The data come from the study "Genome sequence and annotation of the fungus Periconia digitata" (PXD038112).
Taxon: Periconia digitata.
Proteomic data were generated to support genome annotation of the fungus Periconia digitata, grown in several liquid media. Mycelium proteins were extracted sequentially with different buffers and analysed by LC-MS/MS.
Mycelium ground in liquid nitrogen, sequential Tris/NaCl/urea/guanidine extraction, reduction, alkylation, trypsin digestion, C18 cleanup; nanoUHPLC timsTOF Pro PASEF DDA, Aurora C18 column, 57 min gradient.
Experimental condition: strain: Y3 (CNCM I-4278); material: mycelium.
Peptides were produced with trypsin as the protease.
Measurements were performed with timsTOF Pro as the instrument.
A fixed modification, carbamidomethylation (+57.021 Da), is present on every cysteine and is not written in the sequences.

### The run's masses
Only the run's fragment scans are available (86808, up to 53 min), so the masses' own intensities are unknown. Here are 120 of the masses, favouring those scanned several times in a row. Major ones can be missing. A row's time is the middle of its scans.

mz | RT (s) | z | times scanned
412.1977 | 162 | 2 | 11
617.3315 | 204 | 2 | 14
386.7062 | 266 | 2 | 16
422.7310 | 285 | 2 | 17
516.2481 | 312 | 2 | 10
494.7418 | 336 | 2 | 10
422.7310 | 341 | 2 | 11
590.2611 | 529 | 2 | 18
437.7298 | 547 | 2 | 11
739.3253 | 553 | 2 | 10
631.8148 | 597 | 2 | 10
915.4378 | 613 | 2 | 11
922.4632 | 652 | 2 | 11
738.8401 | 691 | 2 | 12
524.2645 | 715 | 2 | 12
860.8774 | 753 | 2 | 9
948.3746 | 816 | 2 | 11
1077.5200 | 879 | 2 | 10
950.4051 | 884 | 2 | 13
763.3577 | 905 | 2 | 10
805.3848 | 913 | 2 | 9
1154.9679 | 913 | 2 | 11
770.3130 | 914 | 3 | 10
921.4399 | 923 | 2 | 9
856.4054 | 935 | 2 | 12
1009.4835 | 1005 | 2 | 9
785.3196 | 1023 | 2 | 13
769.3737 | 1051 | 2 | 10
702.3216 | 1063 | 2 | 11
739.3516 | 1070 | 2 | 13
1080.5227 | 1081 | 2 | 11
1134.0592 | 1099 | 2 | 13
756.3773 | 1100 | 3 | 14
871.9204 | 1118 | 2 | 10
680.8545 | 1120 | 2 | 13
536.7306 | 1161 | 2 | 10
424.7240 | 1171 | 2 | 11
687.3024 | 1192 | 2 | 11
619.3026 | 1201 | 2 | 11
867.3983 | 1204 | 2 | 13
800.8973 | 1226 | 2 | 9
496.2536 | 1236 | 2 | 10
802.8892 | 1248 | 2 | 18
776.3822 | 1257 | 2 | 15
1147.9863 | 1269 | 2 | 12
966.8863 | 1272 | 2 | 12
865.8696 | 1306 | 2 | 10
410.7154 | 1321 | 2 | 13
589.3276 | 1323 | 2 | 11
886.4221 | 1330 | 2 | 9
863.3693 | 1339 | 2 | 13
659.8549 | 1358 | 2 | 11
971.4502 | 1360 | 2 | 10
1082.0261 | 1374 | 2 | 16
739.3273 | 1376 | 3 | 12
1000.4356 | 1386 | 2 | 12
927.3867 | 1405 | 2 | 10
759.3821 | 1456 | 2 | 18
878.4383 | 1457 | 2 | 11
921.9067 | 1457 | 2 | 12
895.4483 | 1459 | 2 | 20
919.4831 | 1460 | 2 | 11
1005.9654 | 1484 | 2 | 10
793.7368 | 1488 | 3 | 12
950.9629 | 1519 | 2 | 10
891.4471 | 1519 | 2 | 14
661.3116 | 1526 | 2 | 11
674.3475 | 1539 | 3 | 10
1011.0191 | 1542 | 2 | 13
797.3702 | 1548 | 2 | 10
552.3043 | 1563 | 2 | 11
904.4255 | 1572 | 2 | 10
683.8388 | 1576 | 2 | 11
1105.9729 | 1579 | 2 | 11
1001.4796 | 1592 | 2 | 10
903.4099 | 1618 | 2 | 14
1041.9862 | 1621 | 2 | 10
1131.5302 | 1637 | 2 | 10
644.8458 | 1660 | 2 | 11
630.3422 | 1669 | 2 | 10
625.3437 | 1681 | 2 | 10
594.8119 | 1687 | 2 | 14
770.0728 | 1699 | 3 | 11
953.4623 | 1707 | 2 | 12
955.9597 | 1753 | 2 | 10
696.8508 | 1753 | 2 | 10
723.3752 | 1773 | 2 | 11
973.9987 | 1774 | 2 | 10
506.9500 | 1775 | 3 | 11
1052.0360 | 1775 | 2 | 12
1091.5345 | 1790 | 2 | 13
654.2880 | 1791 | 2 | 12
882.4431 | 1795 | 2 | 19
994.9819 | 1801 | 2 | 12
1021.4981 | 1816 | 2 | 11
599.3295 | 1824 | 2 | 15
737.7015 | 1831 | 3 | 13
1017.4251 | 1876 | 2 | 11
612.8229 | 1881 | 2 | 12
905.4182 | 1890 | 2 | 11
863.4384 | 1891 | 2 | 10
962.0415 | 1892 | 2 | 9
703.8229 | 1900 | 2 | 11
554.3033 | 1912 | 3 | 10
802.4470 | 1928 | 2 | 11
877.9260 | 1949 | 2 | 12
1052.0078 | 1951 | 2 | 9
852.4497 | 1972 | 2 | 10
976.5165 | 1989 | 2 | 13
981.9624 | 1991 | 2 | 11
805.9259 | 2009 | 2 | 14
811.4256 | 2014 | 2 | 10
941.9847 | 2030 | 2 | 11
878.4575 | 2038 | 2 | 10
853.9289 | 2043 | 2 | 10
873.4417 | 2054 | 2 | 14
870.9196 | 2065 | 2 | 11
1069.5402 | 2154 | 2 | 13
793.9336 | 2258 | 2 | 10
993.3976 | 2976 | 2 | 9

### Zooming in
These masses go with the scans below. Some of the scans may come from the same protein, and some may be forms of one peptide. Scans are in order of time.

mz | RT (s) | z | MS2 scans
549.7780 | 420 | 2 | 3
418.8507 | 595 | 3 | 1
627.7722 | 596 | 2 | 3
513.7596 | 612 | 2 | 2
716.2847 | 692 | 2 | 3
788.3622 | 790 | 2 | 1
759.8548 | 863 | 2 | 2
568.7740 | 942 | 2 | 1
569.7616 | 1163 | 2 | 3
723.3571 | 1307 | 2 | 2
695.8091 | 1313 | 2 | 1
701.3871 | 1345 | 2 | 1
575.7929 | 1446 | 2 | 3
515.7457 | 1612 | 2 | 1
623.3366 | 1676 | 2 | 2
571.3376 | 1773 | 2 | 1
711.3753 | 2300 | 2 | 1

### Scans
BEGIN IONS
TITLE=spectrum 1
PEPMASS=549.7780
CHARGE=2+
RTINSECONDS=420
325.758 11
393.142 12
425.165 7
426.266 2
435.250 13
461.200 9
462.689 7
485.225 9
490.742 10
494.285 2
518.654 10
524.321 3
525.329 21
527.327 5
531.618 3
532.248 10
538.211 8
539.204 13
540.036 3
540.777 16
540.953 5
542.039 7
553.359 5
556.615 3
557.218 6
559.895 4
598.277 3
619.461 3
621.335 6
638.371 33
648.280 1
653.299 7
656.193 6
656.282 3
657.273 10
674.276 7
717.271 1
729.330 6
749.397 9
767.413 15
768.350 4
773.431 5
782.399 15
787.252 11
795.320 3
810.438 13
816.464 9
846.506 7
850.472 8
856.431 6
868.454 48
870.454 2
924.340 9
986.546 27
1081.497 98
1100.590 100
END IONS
Best hit: ETTENVIHR
Certainty: secure, 99%
Protein: 1-phosphatidylinositol-4-phosphate 5-kinase (PDIGIT_LOCUS11575, A0A9W4UPJ3)
Peak labels:
y7 868.454
y5 638.371
prec-18^2 540.777
y6 767.413
b6-17 657.273
y6-18 749.397
b5-18 557.218
y5-17 621.335
b6-18 656.282
y4 524.321

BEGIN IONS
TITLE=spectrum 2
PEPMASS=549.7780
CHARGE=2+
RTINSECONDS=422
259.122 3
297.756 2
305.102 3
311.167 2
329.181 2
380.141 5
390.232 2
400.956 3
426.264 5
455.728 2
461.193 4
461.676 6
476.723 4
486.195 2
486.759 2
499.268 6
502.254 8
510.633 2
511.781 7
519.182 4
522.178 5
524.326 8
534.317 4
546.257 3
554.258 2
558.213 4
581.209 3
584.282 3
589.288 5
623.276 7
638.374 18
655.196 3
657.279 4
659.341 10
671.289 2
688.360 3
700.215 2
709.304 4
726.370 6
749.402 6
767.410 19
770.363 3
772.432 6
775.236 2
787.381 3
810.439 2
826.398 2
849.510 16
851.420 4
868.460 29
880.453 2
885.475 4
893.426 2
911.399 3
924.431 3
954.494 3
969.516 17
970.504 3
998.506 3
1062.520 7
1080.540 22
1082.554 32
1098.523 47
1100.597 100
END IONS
The same precursor as scan 1 and at about the same time. Shared peaks include that scan's y4, y5, y6 and y7.
Best hit: ETTENVIHR
Certainty: secure, 99%
Protein: 1-phosphatidylinositol-4-phosphate 5-kinase (PDIGIT_LOCUS11575, A0A9W4UPJ3)
Peak labels:
y7 868.460
y6 767.410
y5 638.374
y8 969.516
y4 524.326
y6-18 749.402
y7-17 851.420
b4 461.193
b6-17 657.279
b5-17 558.213
b7 787.381
b7-17 770.363
b8 924.431

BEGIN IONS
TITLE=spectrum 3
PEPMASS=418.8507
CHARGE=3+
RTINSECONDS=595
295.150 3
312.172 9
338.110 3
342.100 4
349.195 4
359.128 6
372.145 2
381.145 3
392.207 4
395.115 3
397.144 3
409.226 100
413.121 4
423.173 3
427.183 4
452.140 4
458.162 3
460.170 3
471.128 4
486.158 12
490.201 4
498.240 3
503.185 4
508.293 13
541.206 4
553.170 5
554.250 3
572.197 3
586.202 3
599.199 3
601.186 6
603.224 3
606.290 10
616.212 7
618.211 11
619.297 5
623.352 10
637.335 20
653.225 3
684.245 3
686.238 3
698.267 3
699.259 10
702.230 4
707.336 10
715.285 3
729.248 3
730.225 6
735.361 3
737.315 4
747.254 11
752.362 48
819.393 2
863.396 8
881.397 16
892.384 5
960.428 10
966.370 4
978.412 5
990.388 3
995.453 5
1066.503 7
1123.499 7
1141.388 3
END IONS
Best hit: MGANEDEVPHR
Certainty: secure, 99%
Protein: 1-phosphatidylinositol-4-phosphate 5-kinase (PDIGIT_LOCUS11575, A0A9W4UPJ3)
Peak labels:
y3 409.226
y6 752.362
y5 637.335
y7 881.397
y4 508.293
b5-17 486.158
b7 747.254
b6 618.211
y2 312.172
y7-18 863.396
y10 1123.499
b6-17 601.186
b7-17 730.225
y8-17 978.412
y8 995.453
b5 503.185
y2-17 295.150
b7-18 729.248
int. GANE 372.145

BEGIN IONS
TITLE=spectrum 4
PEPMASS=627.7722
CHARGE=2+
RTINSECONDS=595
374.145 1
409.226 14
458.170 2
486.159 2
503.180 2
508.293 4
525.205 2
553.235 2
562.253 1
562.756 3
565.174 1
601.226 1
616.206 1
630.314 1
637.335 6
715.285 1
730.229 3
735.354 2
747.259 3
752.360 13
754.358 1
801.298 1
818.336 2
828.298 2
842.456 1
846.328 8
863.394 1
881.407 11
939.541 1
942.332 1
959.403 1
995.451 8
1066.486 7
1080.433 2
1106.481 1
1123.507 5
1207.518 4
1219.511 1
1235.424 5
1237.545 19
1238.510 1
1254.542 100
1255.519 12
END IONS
Same neutral mass as scan 3, at another charge and at about the same time. Recurring here: that scan's b7, y3, y4, y5, y6, y7, y8 and y10.
Best hit: MGANEDEVPHR
Certainty: secure, 99%
Protein: 1-phosphatidylinositol-4-phosphate 5-kinase (PDIGIT_LOCUS11575, A0A9W4UPJ3)
Peak labels:
prec 1254.542
y3 409.226
y6 752.360
y7 881.407
b8 846.328
y8 995.451
y9 1066.486
y5 637.335
y10 1123.507
y4 508.293
b7 747.259
b7-17 730.229
b8-18 828.298
b5-17 486.159
b10 1080.433
b5 503.180
b4 374.145
y10^2 562.253
y10-17 1106.481
y7-18 863.394

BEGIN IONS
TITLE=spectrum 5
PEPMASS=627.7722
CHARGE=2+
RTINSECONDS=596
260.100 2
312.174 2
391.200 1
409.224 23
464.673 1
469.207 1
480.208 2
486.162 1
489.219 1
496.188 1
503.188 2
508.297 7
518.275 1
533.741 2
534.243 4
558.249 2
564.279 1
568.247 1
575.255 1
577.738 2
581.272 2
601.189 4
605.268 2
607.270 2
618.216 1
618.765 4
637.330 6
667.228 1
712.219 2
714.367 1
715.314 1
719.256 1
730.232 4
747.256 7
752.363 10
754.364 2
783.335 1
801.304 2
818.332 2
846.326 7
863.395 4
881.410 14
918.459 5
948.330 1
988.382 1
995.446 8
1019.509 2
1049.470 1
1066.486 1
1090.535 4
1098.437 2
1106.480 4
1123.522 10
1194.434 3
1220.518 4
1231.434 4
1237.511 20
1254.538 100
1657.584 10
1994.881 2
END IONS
Same precursor as scan 4 and at about the same time. The peaks in common include scan 4's y3, y4, y5, y6, y7, y8, y9 and y10.
Best hit: MGANEDEVPHR
Certainty: secure, 99%
Protein: 1-phosphatidylinositol-4-phosphate 5-kinase (PDIGIT_LOCUS11575, A0A9W4UPJ3)
Peak labels:
prec 1254.538
y3 409.224
y7 881.410
y10 1123.522
y6 752.363
y8 995.446
y4 508.297
b8 846.326
b7 747.256
y5 637.330
prec-18^2 618.765
b7-17 730.232
y7-18 863.395
y10-17 1106.480
b6-17 601.189
y2 312.174
a8 818.332
b3 260.100
b5 503.188
y9^2 533.741
b5-17 486.162
y8-18^2 489.219
b6 618.216
a7 719.256
y9 1066.486
y9-17 1049.470

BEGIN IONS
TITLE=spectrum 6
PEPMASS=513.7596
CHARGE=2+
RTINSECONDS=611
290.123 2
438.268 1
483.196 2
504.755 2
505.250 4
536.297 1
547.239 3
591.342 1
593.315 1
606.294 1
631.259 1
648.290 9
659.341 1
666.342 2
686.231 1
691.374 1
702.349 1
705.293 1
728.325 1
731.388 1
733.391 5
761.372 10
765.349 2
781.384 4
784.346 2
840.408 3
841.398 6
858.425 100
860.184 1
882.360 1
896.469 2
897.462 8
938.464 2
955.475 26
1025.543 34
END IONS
Best hit: APPLTQEDR
Certainty: secure, 99%
Protein: 1-phosphatidylinositol-4-phosphate 5-kinase (PDIGIT_LOCUS11575, A0A9W4UPJ3)
Peak labels:
y7 858.425
y8 955.475
y6 761.372
y5 648.290
y7-17 841.398
prec-17^2 505.250
y7-18 840.408
y4 547.239
prec-18^2 504.755
int. PPLTQE 666.342
y5-17 631.259

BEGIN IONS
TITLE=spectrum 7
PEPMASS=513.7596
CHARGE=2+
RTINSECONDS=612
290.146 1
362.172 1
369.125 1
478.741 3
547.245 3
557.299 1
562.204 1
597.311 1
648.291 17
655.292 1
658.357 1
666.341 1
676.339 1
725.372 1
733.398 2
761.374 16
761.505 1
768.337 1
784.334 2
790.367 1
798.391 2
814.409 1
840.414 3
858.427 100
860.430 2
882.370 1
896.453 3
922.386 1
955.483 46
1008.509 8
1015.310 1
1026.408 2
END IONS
The same precursor as scan 6 and at about the same time. The peaks in common include that scan's y4, y5, y6, y7 and y8.
Best hit: APPLTQEDR
Certainty: secure, 99%
Protein: 1-phosphatidylinositol-4-phosphate 5-kinase (PDIGIT_LOCUS11575, A0A9W4UPJ3)
Peak labels:
y7 858.427
y8 955.483
y5 648.291
y6 761.374
y7-18 840.414
y4 547.245
y2 290.146
int. PPLTQE 666.341

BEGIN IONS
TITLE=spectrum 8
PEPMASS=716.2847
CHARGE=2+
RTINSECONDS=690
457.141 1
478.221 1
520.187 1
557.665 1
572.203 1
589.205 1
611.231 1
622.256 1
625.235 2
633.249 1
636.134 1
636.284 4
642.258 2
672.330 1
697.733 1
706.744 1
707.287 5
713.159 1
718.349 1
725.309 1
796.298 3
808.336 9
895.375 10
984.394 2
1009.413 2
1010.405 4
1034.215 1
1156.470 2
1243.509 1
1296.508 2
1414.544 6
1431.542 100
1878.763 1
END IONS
Best hit: MGSFNSGDGTSDTR
Certainty: secure, 99%
Protein: 1-phosphatidylinositol-4-phosphate 5-kinase (PDIGIT_LOCUS11575, A0A9W4UPJ3)
Peak labels:
y9 895.375
y8 808.336
prec-18^2 707.287
y6 636.284
b8 796.298
y10 1009.413
y11 1156.470
y13-17^2 642.258
y12 1243.509
y4 478.221
b5-17 520.187
y12^2 622.256

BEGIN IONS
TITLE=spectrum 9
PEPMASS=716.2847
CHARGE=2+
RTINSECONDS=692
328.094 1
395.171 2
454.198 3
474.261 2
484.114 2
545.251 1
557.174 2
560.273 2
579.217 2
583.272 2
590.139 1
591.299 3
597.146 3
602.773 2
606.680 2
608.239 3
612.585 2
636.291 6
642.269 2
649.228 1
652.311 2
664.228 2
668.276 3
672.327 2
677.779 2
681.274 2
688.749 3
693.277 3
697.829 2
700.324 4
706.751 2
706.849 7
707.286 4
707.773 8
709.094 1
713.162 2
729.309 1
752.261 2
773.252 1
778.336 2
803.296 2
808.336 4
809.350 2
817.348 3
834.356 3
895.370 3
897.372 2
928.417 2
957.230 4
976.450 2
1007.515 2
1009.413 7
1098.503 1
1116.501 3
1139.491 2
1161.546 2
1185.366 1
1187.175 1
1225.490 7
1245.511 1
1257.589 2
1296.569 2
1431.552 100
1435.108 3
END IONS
The same precursor as scan 8 and at about the same time. The peaks in common include that scan's y6, y8, y9 and y10.
Best hit: MGSFNSGDGTSDTR
Certainty: probable, 90%
Protein: 1-phosphatidylinositol-4-phosphate 5-kinase (PDIGIT_LOCUS11575, A0A9W4UPJ3)
Peak labels:
prec-17^2 707.773
y10 1009.413
y12-18 1225.490
y6 636.291
y8 808.336
prec-18^2 707.286
y9 895.370

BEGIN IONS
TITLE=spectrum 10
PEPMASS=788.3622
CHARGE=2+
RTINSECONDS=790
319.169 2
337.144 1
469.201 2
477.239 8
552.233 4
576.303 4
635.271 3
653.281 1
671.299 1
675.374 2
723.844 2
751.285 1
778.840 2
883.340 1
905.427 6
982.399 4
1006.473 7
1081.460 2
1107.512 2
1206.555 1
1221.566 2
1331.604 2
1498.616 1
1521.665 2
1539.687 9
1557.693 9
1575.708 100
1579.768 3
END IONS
Best hit: EPQNTTDDVVSASGR
Certainty: secure, 99%
Protein: 1-phosphatidylinositol-4-phosphate 5-kinase (PDIGIT_LOCUS11575, A0A9W4UPJ3)
Peak labels:
prec 1575.708
y5 477.239
y10 1006.473
y9 905.427
b9-18 982.399
y6 576.303
b5-18 552.233
y13-18 1331.604
y12 1221.566
y11 1107.512
y14^2 723.844
y7 675.374
b4 469.201
y3 319.169
b10-18 1081.460
b8-18 883.340
b6-18 653.281
b6 671.299
b3-18 337.144

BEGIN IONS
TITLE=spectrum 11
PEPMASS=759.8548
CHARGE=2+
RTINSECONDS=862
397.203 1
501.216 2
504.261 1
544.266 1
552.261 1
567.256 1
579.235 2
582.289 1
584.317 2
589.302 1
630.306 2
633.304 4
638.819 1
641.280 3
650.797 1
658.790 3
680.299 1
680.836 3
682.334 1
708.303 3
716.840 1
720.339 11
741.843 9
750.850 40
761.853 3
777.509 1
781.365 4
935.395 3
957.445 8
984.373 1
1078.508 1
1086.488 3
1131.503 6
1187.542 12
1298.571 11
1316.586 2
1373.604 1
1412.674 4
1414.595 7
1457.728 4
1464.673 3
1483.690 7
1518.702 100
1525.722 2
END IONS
Best hit: MQKPVPMDQMADK
Certainty: probable, 90%
Protein: 1-phosphatidylinositol-4-phosphate 5-kinase (PDIGIT_LOCUS11575, A0A9W4UPJ3)
Peak labels:
prec 1518.702
prec-18^2 750.850
y10 1131.503
y8 935.395
b5 584.317
y11^2 630.306

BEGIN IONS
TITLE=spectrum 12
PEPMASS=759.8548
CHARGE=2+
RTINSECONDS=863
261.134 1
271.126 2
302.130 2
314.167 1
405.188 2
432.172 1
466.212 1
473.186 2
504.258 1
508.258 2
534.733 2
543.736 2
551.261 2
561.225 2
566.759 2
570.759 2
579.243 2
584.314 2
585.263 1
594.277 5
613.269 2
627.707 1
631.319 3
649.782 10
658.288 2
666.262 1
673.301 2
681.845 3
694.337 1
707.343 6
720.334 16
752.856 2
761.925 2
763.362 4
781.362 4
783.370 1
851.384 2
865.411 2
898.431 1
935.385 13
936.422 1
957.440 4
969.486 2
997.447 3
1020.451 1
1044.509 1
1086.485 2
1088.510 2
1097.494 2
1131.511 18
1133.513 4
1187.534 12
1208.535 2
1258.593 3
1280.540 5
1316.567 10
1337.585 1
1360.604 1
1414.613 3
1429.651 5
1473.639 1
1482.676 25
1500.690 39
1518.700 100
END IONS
Same precursor as scan 11 and at about the same time. The peaks in common include that scan's b5, y8 and y10.
Best hit: MQKPVPMDQMADK
Certainty: probable, 90%
Protein: 1-phosphatidylinositol-4-phosphate 5-kinase (PDIGIT_LOCUS11575, A0A9W4UPJ3)
Peak labels:
y10 1131.511
y8 935.385
b5 584.314
y12^2 694.337
b10-17^2 585.263

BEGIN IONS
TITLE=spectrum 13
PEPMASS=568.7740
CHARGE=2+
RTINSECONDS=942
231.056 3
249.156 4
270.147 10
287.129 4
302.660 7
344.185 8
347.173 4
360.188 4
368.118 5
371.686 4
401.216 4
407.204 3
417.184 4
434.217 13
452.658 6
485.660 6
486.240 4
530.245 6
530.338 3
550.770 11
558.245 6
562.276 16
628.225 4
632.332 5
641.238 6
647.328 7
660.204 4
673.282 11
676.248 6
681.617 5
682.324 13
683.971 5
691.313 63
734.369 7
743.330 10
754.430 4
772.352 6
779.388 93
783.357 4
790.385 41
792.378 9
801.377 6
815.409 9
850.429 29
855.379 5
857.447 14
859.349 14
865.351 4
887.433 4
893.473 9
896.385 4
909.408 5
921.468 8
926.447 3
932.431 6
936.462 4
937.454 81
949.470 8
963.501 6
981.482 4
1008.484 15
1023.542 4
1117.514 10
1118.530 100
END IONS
Best hit: QAFVEQMQR
Certainty: secure, 98%
Protein: 1-phosphatidylinositol-4-phosphate 5-kinase (PDIGIT_LOCUS11575, A0A9W4UPJ3)
Peak labels:
y7 937.454
y5 691.313
y6 790.385
y4 562.276
y8 1008.484
y3 434.217
b3 347.173

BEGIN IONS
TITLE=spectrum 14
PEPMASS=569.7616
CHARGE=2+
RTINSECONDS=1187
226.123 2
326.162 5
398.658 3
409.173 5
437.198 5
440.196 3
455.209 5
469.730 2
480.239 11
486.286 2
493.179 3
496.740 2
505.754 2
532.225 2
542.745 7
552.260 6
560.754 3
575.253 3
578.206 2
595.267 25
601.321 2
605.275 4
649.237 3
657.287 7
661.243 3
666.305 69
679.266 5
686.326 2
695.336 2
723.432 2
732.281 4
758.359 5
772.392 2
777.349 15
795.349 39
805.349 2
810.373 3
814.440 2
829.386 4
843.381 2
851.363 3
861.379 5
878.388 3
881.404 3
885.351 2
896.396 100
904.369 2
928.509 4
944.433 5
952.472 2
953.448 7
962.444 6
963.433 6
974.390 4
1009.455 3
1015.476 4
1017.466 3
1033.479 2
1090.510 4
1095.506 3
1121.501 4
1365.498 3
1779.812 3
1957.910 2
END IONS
Best hit: ELTEADFDAK
Certainty: secure, 99%
Protein: 1-phosphatidylinositol-4-phosphate 5-kinase (PDIGIT_LOCUS11575, A0A9W4UPJ3)
Peak labels:
y8 896.396
y6 666.305
y7 795.349
y5 595.267
y7-18 777.349
y4 480.239
b4-18 455.209
b9-18 974.390
y8-18 878.388
prec-18^2 560.754

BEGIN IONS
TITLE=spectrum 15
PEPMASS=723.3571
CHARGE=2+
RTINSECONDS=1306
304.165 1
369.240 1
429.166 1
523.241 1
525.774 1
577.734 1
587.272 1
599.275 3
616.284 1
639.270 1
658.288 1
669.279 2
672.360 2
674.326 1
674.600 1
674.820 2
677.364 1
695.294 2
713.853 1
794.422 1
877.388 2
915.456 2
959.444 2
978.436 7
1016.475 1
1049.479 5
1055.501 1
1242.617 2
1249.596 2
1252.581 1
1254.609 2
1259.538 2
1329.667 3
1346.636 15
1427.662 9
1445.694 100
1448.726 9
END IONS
Best hit: VPTVATEDLETDR
Certainty: probable, 90%
Protein: Pro-apoptotic serine protease NMA111 (PDIGIT_LOCUS8380, A0A9W4XNU8)
Peak labels:
y12 1346.636
y8 978.436
y9 1049.479
y11 1249.596
y7 877.388
y5-17 616.284

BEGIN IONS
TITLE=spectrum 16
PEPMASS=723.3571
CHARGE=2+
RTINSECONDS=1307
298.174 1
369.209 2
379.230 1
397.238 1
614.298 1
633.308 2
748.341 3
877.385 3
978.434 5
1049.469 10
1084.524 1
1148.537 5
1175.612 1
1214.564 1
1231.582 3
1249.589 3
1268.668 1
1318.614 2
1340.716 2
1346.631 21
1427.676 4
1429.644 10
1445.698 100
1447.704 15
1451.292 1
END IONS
The same precursor as scan 15 and at about the same time. Shared peaks include that scan's y7, y8, y9, y11 and y12.
Best hit: VPTVATEDLETDR
Certainty: secure, 99%
Protein: Pro-apoptotic serine protease NMA111 (PDIGIT_LOCUS8380, A0A9W4XNU8)
Peak labels:
prec 1445.698
y12 1346.631
y9 1049.469
y8 978.434
y10 1148.537
y7 877.385
y11 1249.589
y11-18 1231.582
y6 748.341
int. PTVA 369.209
y5 633.308
b3 298.174
b4 397.238
b4-18 379.230

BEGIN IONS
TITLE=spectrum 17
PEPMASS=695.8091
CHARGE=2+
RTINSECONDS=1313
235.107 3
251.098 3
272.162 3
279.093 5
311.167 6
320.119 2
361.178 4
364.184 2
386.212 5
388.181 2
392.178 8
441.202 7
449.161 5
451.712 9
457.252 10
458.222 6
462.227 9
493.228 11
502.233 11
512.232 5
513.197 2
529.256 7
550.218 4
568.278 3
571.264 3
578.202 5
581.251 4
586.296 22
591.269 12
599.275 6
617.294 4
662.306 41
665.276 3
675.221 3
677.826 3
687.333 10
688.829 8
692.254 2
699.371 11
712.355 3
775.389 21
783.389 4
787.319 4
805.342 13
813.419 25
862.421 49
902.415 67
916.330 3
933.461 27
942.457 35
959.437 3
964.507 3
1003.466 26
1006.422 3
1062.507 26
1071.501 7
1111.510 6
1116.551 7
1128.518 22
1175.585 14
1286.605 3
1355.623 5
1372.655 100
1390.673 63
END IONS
Best hit: DFGEENLEANPR
Certainty: secure, 99%
Protein: 1-phosphatidylinositol-4-phosphate 5-kinase (PDIGIT_LOCUS11575, A0A9W4UPJ3)
Peak labels:
y8 942.457
y7 813.419
y10 1128.518
y5 586.296
b7 805.342
y6 699.371
y4 457.252
y9 1071.501
y10-17 1111.510
b5 578.202
b4 449.161
y3 386.212
b7-18 787.319
a2 235.107
b6-17 675.221
y5-18 568.278
b3 320.119
b6 692.254

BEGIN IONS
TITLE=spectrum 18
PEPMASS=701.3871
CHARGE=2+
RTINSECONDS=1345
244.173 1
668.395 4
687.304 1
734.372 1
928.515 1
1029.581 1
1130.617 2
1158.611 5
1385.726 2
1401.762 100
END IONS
Best hit: RADLIVPYTEPK
Certainty: probable, 90%
Protein: Uncharacterized protein (PDIGIT_LOCUS8908, A0A9W4UJG9)
Peak labels:
b10 1158.611
a10 1130.617
y6 734.372
b9 1029.581
b8 928.515

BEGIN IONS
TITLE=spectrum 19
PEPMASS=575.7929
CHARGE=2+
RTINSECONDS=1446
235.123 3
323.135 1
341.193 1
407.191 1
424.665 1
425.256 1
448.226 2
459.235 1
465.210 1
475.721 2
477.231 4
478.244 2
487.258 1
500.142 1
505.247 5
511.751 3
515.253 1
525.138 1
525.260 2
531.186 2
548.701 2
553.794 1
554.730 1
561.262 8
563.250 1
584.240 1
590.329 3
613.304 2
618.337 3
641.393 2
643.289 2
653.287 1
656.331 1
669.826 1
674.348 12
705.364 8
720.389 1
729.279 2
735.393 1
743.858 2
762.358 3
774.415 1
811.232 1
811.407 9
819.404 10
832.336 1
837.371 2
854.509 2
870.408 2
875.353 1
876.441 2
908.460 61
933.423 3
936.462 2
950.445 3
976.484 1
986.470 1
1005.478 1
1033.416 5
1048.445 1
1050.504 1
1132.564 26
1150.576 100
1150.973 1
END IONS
Best hit: ELPHLPGMEK
Certainty: probable, 95%
Protein: 1-phosphatidylinositol-4-phosphate 5-kinase (PDIGIT_LOCUS11575, A0A9W4UPJ3)
Peak labels:
prec 1150.576
y8 908.460
y6 674.348
y7 811.407
y5 561.262
b5 590.329
y3 407.191
b9-18 986.470
b4-18 459.235
y6-18 656.331

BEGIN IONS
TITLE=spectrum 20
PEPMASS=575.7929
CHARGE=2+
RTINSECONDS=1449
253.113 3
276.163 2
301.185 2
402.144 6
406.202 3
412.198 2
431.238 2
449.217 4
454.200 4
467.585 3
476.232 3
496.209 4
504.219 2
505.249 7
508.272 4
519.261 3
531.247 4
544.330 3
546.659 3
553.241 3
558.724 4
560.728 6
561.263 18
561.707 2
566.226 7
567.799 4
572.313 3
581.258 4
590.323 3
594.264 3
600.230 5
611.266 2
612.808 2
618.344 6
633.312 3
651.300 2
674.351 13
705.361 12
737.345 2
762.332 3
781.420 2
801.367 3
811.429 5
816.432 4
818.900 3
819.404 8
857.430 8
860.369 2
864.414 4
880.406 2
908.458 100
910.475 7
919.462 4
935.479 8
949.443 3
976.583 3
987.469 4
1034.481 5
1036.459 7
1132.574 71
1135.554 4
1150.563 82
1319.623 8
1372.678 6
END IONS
Same precursor as scan 19 and at about the same time. The peaks in common include scan 19's b5, y5, y6 and y8.
Best hit: ELPHLPGMEK
Certainty: probable, 90%
Protein: 1-phosphatidylinositol-4-phosphate 5-kinase (PDIGIT_LOCUS11575, A0A9W4UPJ3)
Peak labels:
y8 908.458
y5 561.263
y6 674.351
b8-18 857.430
b5-18 572.313
b5 590.323
int. PHLPGM 633.312
y7^2 406.202

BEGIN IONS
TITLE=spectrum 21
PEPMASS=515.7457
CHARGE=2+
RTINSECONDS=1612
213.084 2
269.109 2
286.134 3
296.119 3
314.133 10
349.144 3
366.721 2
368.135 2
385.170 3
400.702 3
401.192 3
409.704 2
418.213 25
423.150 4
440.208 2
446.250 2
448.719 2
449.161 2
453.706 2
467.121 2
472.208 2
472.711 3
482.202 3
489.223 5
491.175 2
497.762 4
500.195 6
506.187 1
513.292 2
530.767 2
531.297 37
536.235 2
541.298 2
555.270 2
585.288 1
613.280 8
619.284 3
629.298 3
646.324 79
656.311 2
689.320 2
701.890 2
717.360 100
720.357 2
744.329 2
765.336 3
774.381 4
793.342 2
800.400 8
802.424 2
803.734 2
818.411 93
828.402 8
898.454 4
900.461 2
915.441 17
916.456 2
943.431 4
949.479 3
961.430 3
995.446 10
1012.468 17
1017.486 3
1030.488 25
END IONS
Best hit: DPTADLGWR
Certainty: secure, 99%
Protein: Pro-apoptotic serine protease NMA111 (PDIGIT_LOCUS8380, A0A9W4XNU8)
Peak labels:
y6 717.360
y7 818.411
y5 646.324
y4 531.297
prec 1030.488
y3 418.213
y8 915.441
b3 314.133
b6 613.280
y7-18 800.400
b5 500.195
y8-17 898.454
y3-17 401.192
b3-18 296.119
a3 286.134
y5-17 629.298
b4 385.170
y7-18^2 400.702
int. PTADLG 555.270
b2 213.084
y7^2 409.704

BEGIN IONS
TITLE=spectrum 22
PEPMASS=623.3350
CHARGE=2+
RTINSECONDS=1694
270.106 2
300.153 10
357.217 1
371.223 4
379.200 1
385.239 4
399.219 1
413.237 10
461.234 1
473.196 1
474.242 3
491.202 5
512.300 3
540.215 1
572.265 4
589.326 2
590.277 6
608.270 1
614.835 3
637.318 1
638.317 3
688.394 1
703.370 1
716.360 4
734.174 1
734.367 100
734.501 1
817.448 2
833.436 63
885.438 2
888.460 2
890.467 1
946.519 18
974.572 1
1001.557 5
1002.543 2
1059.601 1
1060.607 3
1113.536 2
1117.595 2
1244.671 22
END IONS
Best hit: ADLIVPYTEPK
Certainty: probable, 95%
Protein: Uncharacterized protein (PDIGIT_LOCUS8908, A0A9W4UJG9)
Peak labels:
y6 734.367
y7 833.436
y8 946.519
b3 300.153
b4 413.237
y6-18 716.360
a4 385.239
b5 512.300
y5 637.318
int. VPYT 461.234
y9 1059.601

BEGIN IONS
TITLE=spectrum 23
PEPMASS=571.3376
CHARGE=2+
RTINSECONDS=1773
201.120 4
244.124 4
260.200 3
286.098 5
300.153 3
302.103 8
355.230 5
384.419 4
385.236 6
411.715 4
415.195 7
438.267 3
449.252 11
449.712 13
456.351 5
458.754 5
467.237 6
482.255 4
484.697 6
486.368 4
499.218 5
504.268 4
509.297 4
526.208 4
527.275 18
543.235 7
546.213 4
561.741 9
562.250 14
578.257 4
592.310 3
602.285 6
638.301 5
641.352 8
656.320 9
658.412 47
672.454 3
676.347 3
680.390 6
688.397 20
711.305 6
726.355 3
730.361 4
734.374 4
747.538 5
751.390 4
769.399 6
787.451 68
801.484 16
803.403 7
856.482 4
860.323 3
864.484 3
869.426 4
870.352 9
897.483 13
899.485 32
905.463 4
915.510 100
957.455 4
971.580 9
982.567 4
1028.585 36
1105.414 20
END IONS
Best hit: LIQEGDILLK
Certainty: secure, 99%
Protein: Pro-apoptotic serine protease NMA111 (PDIGIT_LOCUS8380, A0A9W4XNU8)
Peak labels:
y8 915.510
y7 787.451
y6 658.412
y9 1028.585
y8-18 897.483
y8-18^2 449.252
b6 656.320
b7 769.399
b3 355.230
b6-18 638.301
b7-18 751.390
y4 486.368
y2 260.200
b8-18 864.484

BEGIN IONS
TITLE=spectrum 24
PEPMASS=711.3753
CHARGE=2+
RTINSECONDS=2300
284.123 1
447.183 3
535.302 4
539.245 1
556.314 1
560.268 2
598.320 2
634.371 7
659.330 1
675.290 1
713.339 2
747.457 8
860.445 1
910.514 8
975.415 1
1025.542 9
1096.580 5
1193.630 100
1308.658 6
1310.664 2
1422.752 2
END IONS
Best hit: LDPADYLVSLTSK
Certainty: secure, 99%
Protein: 1-phosphatidylinositol-4-phosphate 5-kinase (PDIGIT_LOCUS11575, A0A9W4UPJ3)
Peak labels:
y11 1193.630
y9 1025.542
y7 747.457
y8 910.514
y6 634.371
y12 1308.658
y10 1096.580
y5 535.302
int. PADY 447.183
int. PADYL 560.268
int. PADYLV 659.330
int. DPA 284.123
b6 675.290

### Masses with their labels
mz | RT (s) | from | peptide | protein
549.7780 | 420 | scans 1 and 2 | ETTENVIHR | 1-phosphatidylinositol-4-phosphate 5-kinase (A0A9W4UPJ3)
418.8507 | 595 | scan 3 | MGANEDEVPHR | 1-phosphatidylinositol-4-phosphate 5-kinase (A0A9W4UPJ3)
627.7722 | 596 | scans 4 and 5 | MGANEDEVPHR | 1-phosphatidylinositol-4-phosphate 5-kinase (A0A9W4UPJ3)
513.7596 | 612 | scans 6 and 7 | APPLTQEDR | 1-phosphatidylinositol-4-phosphate 5-kinase (A0A9W4UPJ3)
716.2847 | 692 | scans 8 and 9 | MGSFNSGDGTSDTR | 1-phosphatidylinositol-4-phosphate 5-kinase (A0A9W4UPJ3)
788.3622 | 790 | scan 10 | EPQNTTDDVVSASGR | 1-phosphatidylinositol-4-phosphate 5-kinase (A0A9W4UPJ3)
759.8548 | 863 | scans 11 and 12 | MQKPVPMDQMADK | 1-phosphatidylinositol-4-phosphate 5-kinase (A0A9W4UPJ3)
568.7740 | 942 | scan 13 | QAFVEQMQR | 1-phosphatidylinositol-4-phosphate 5-kinase (A0A9W4UPJ3)
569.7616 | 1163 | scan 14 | ELTEADFDAK | 1-phosphatidylinositol-4-phosphate 5-kinase (A0A9W4UPJ3)
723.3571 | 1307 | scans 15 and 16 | VPTVATEDLETDR | Pro-apoptotic serine protease NMA111 (A0A9W4XNU8)
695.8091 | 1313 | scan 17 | DFGEENLEANPR | 1-phosphatidylinositol-4-phosphate 5-kinase (A0A9W4UPJ3)
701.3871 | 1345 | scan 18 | RADLIVPYTEPK | Uncharacterized protein (A0A9W4UJG9)
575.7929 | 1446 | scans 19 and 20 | ELPHLPGMEK | 1-phosphatidylinositol-4-phosphate 5-kinase (A0A9W4UPJ3)
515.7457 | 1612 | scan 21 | DPTADLGWR | Pro-apoptotic serine protease NMA111 (A0A9W4XNU8)
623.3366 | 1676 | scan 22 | ADLIVPYTEPK | Uncharacterized protein (A0A9W4UJG9)
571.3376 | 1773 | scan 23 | LIQEGDILLK | Pro-apoptotic serine protease NMA111 (A0A9W4XNU8)
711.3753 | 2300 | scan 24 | LDPADYLVSLTSK | 1-phosphatidylinositol-4-phosphate 5-kinase (A0A9W4UPJ3)

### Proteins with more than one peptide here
- Scans 1, 2, 3, 4, 5, 6, 7, 8, 9, 10, 11, 12, 13, 14, 17, 19, 20 and 24: 11 peptides of 1-phosphatidylinositol-4-phosphate 5-kinase (PDIGIT_LOCUS11575, A0A9W4UPJ3). These scans cover residues 154-167, 242-256, 357-366, 405-417, 519-530, 553-561, 636-648, 768-776, 787-797, 844-852 and 915-924 of its 930 residues.
- Scans 15, 16, 21 and 23: 3 peptides of Pro-apoptotic serine protease NMA111 (PDIGIT_LOCUS8380, A0A9W4XNU8). These scans cover residues 412-421, 933-945 and 1052-1060 of its 1113 residues.
- Scans 18 and 22: 2 peptides of Uncharacterized protein (PDIGIT_LOCUS8908, A0A9W4UJG9). These scans cover residues 9-20 of its 179 residues.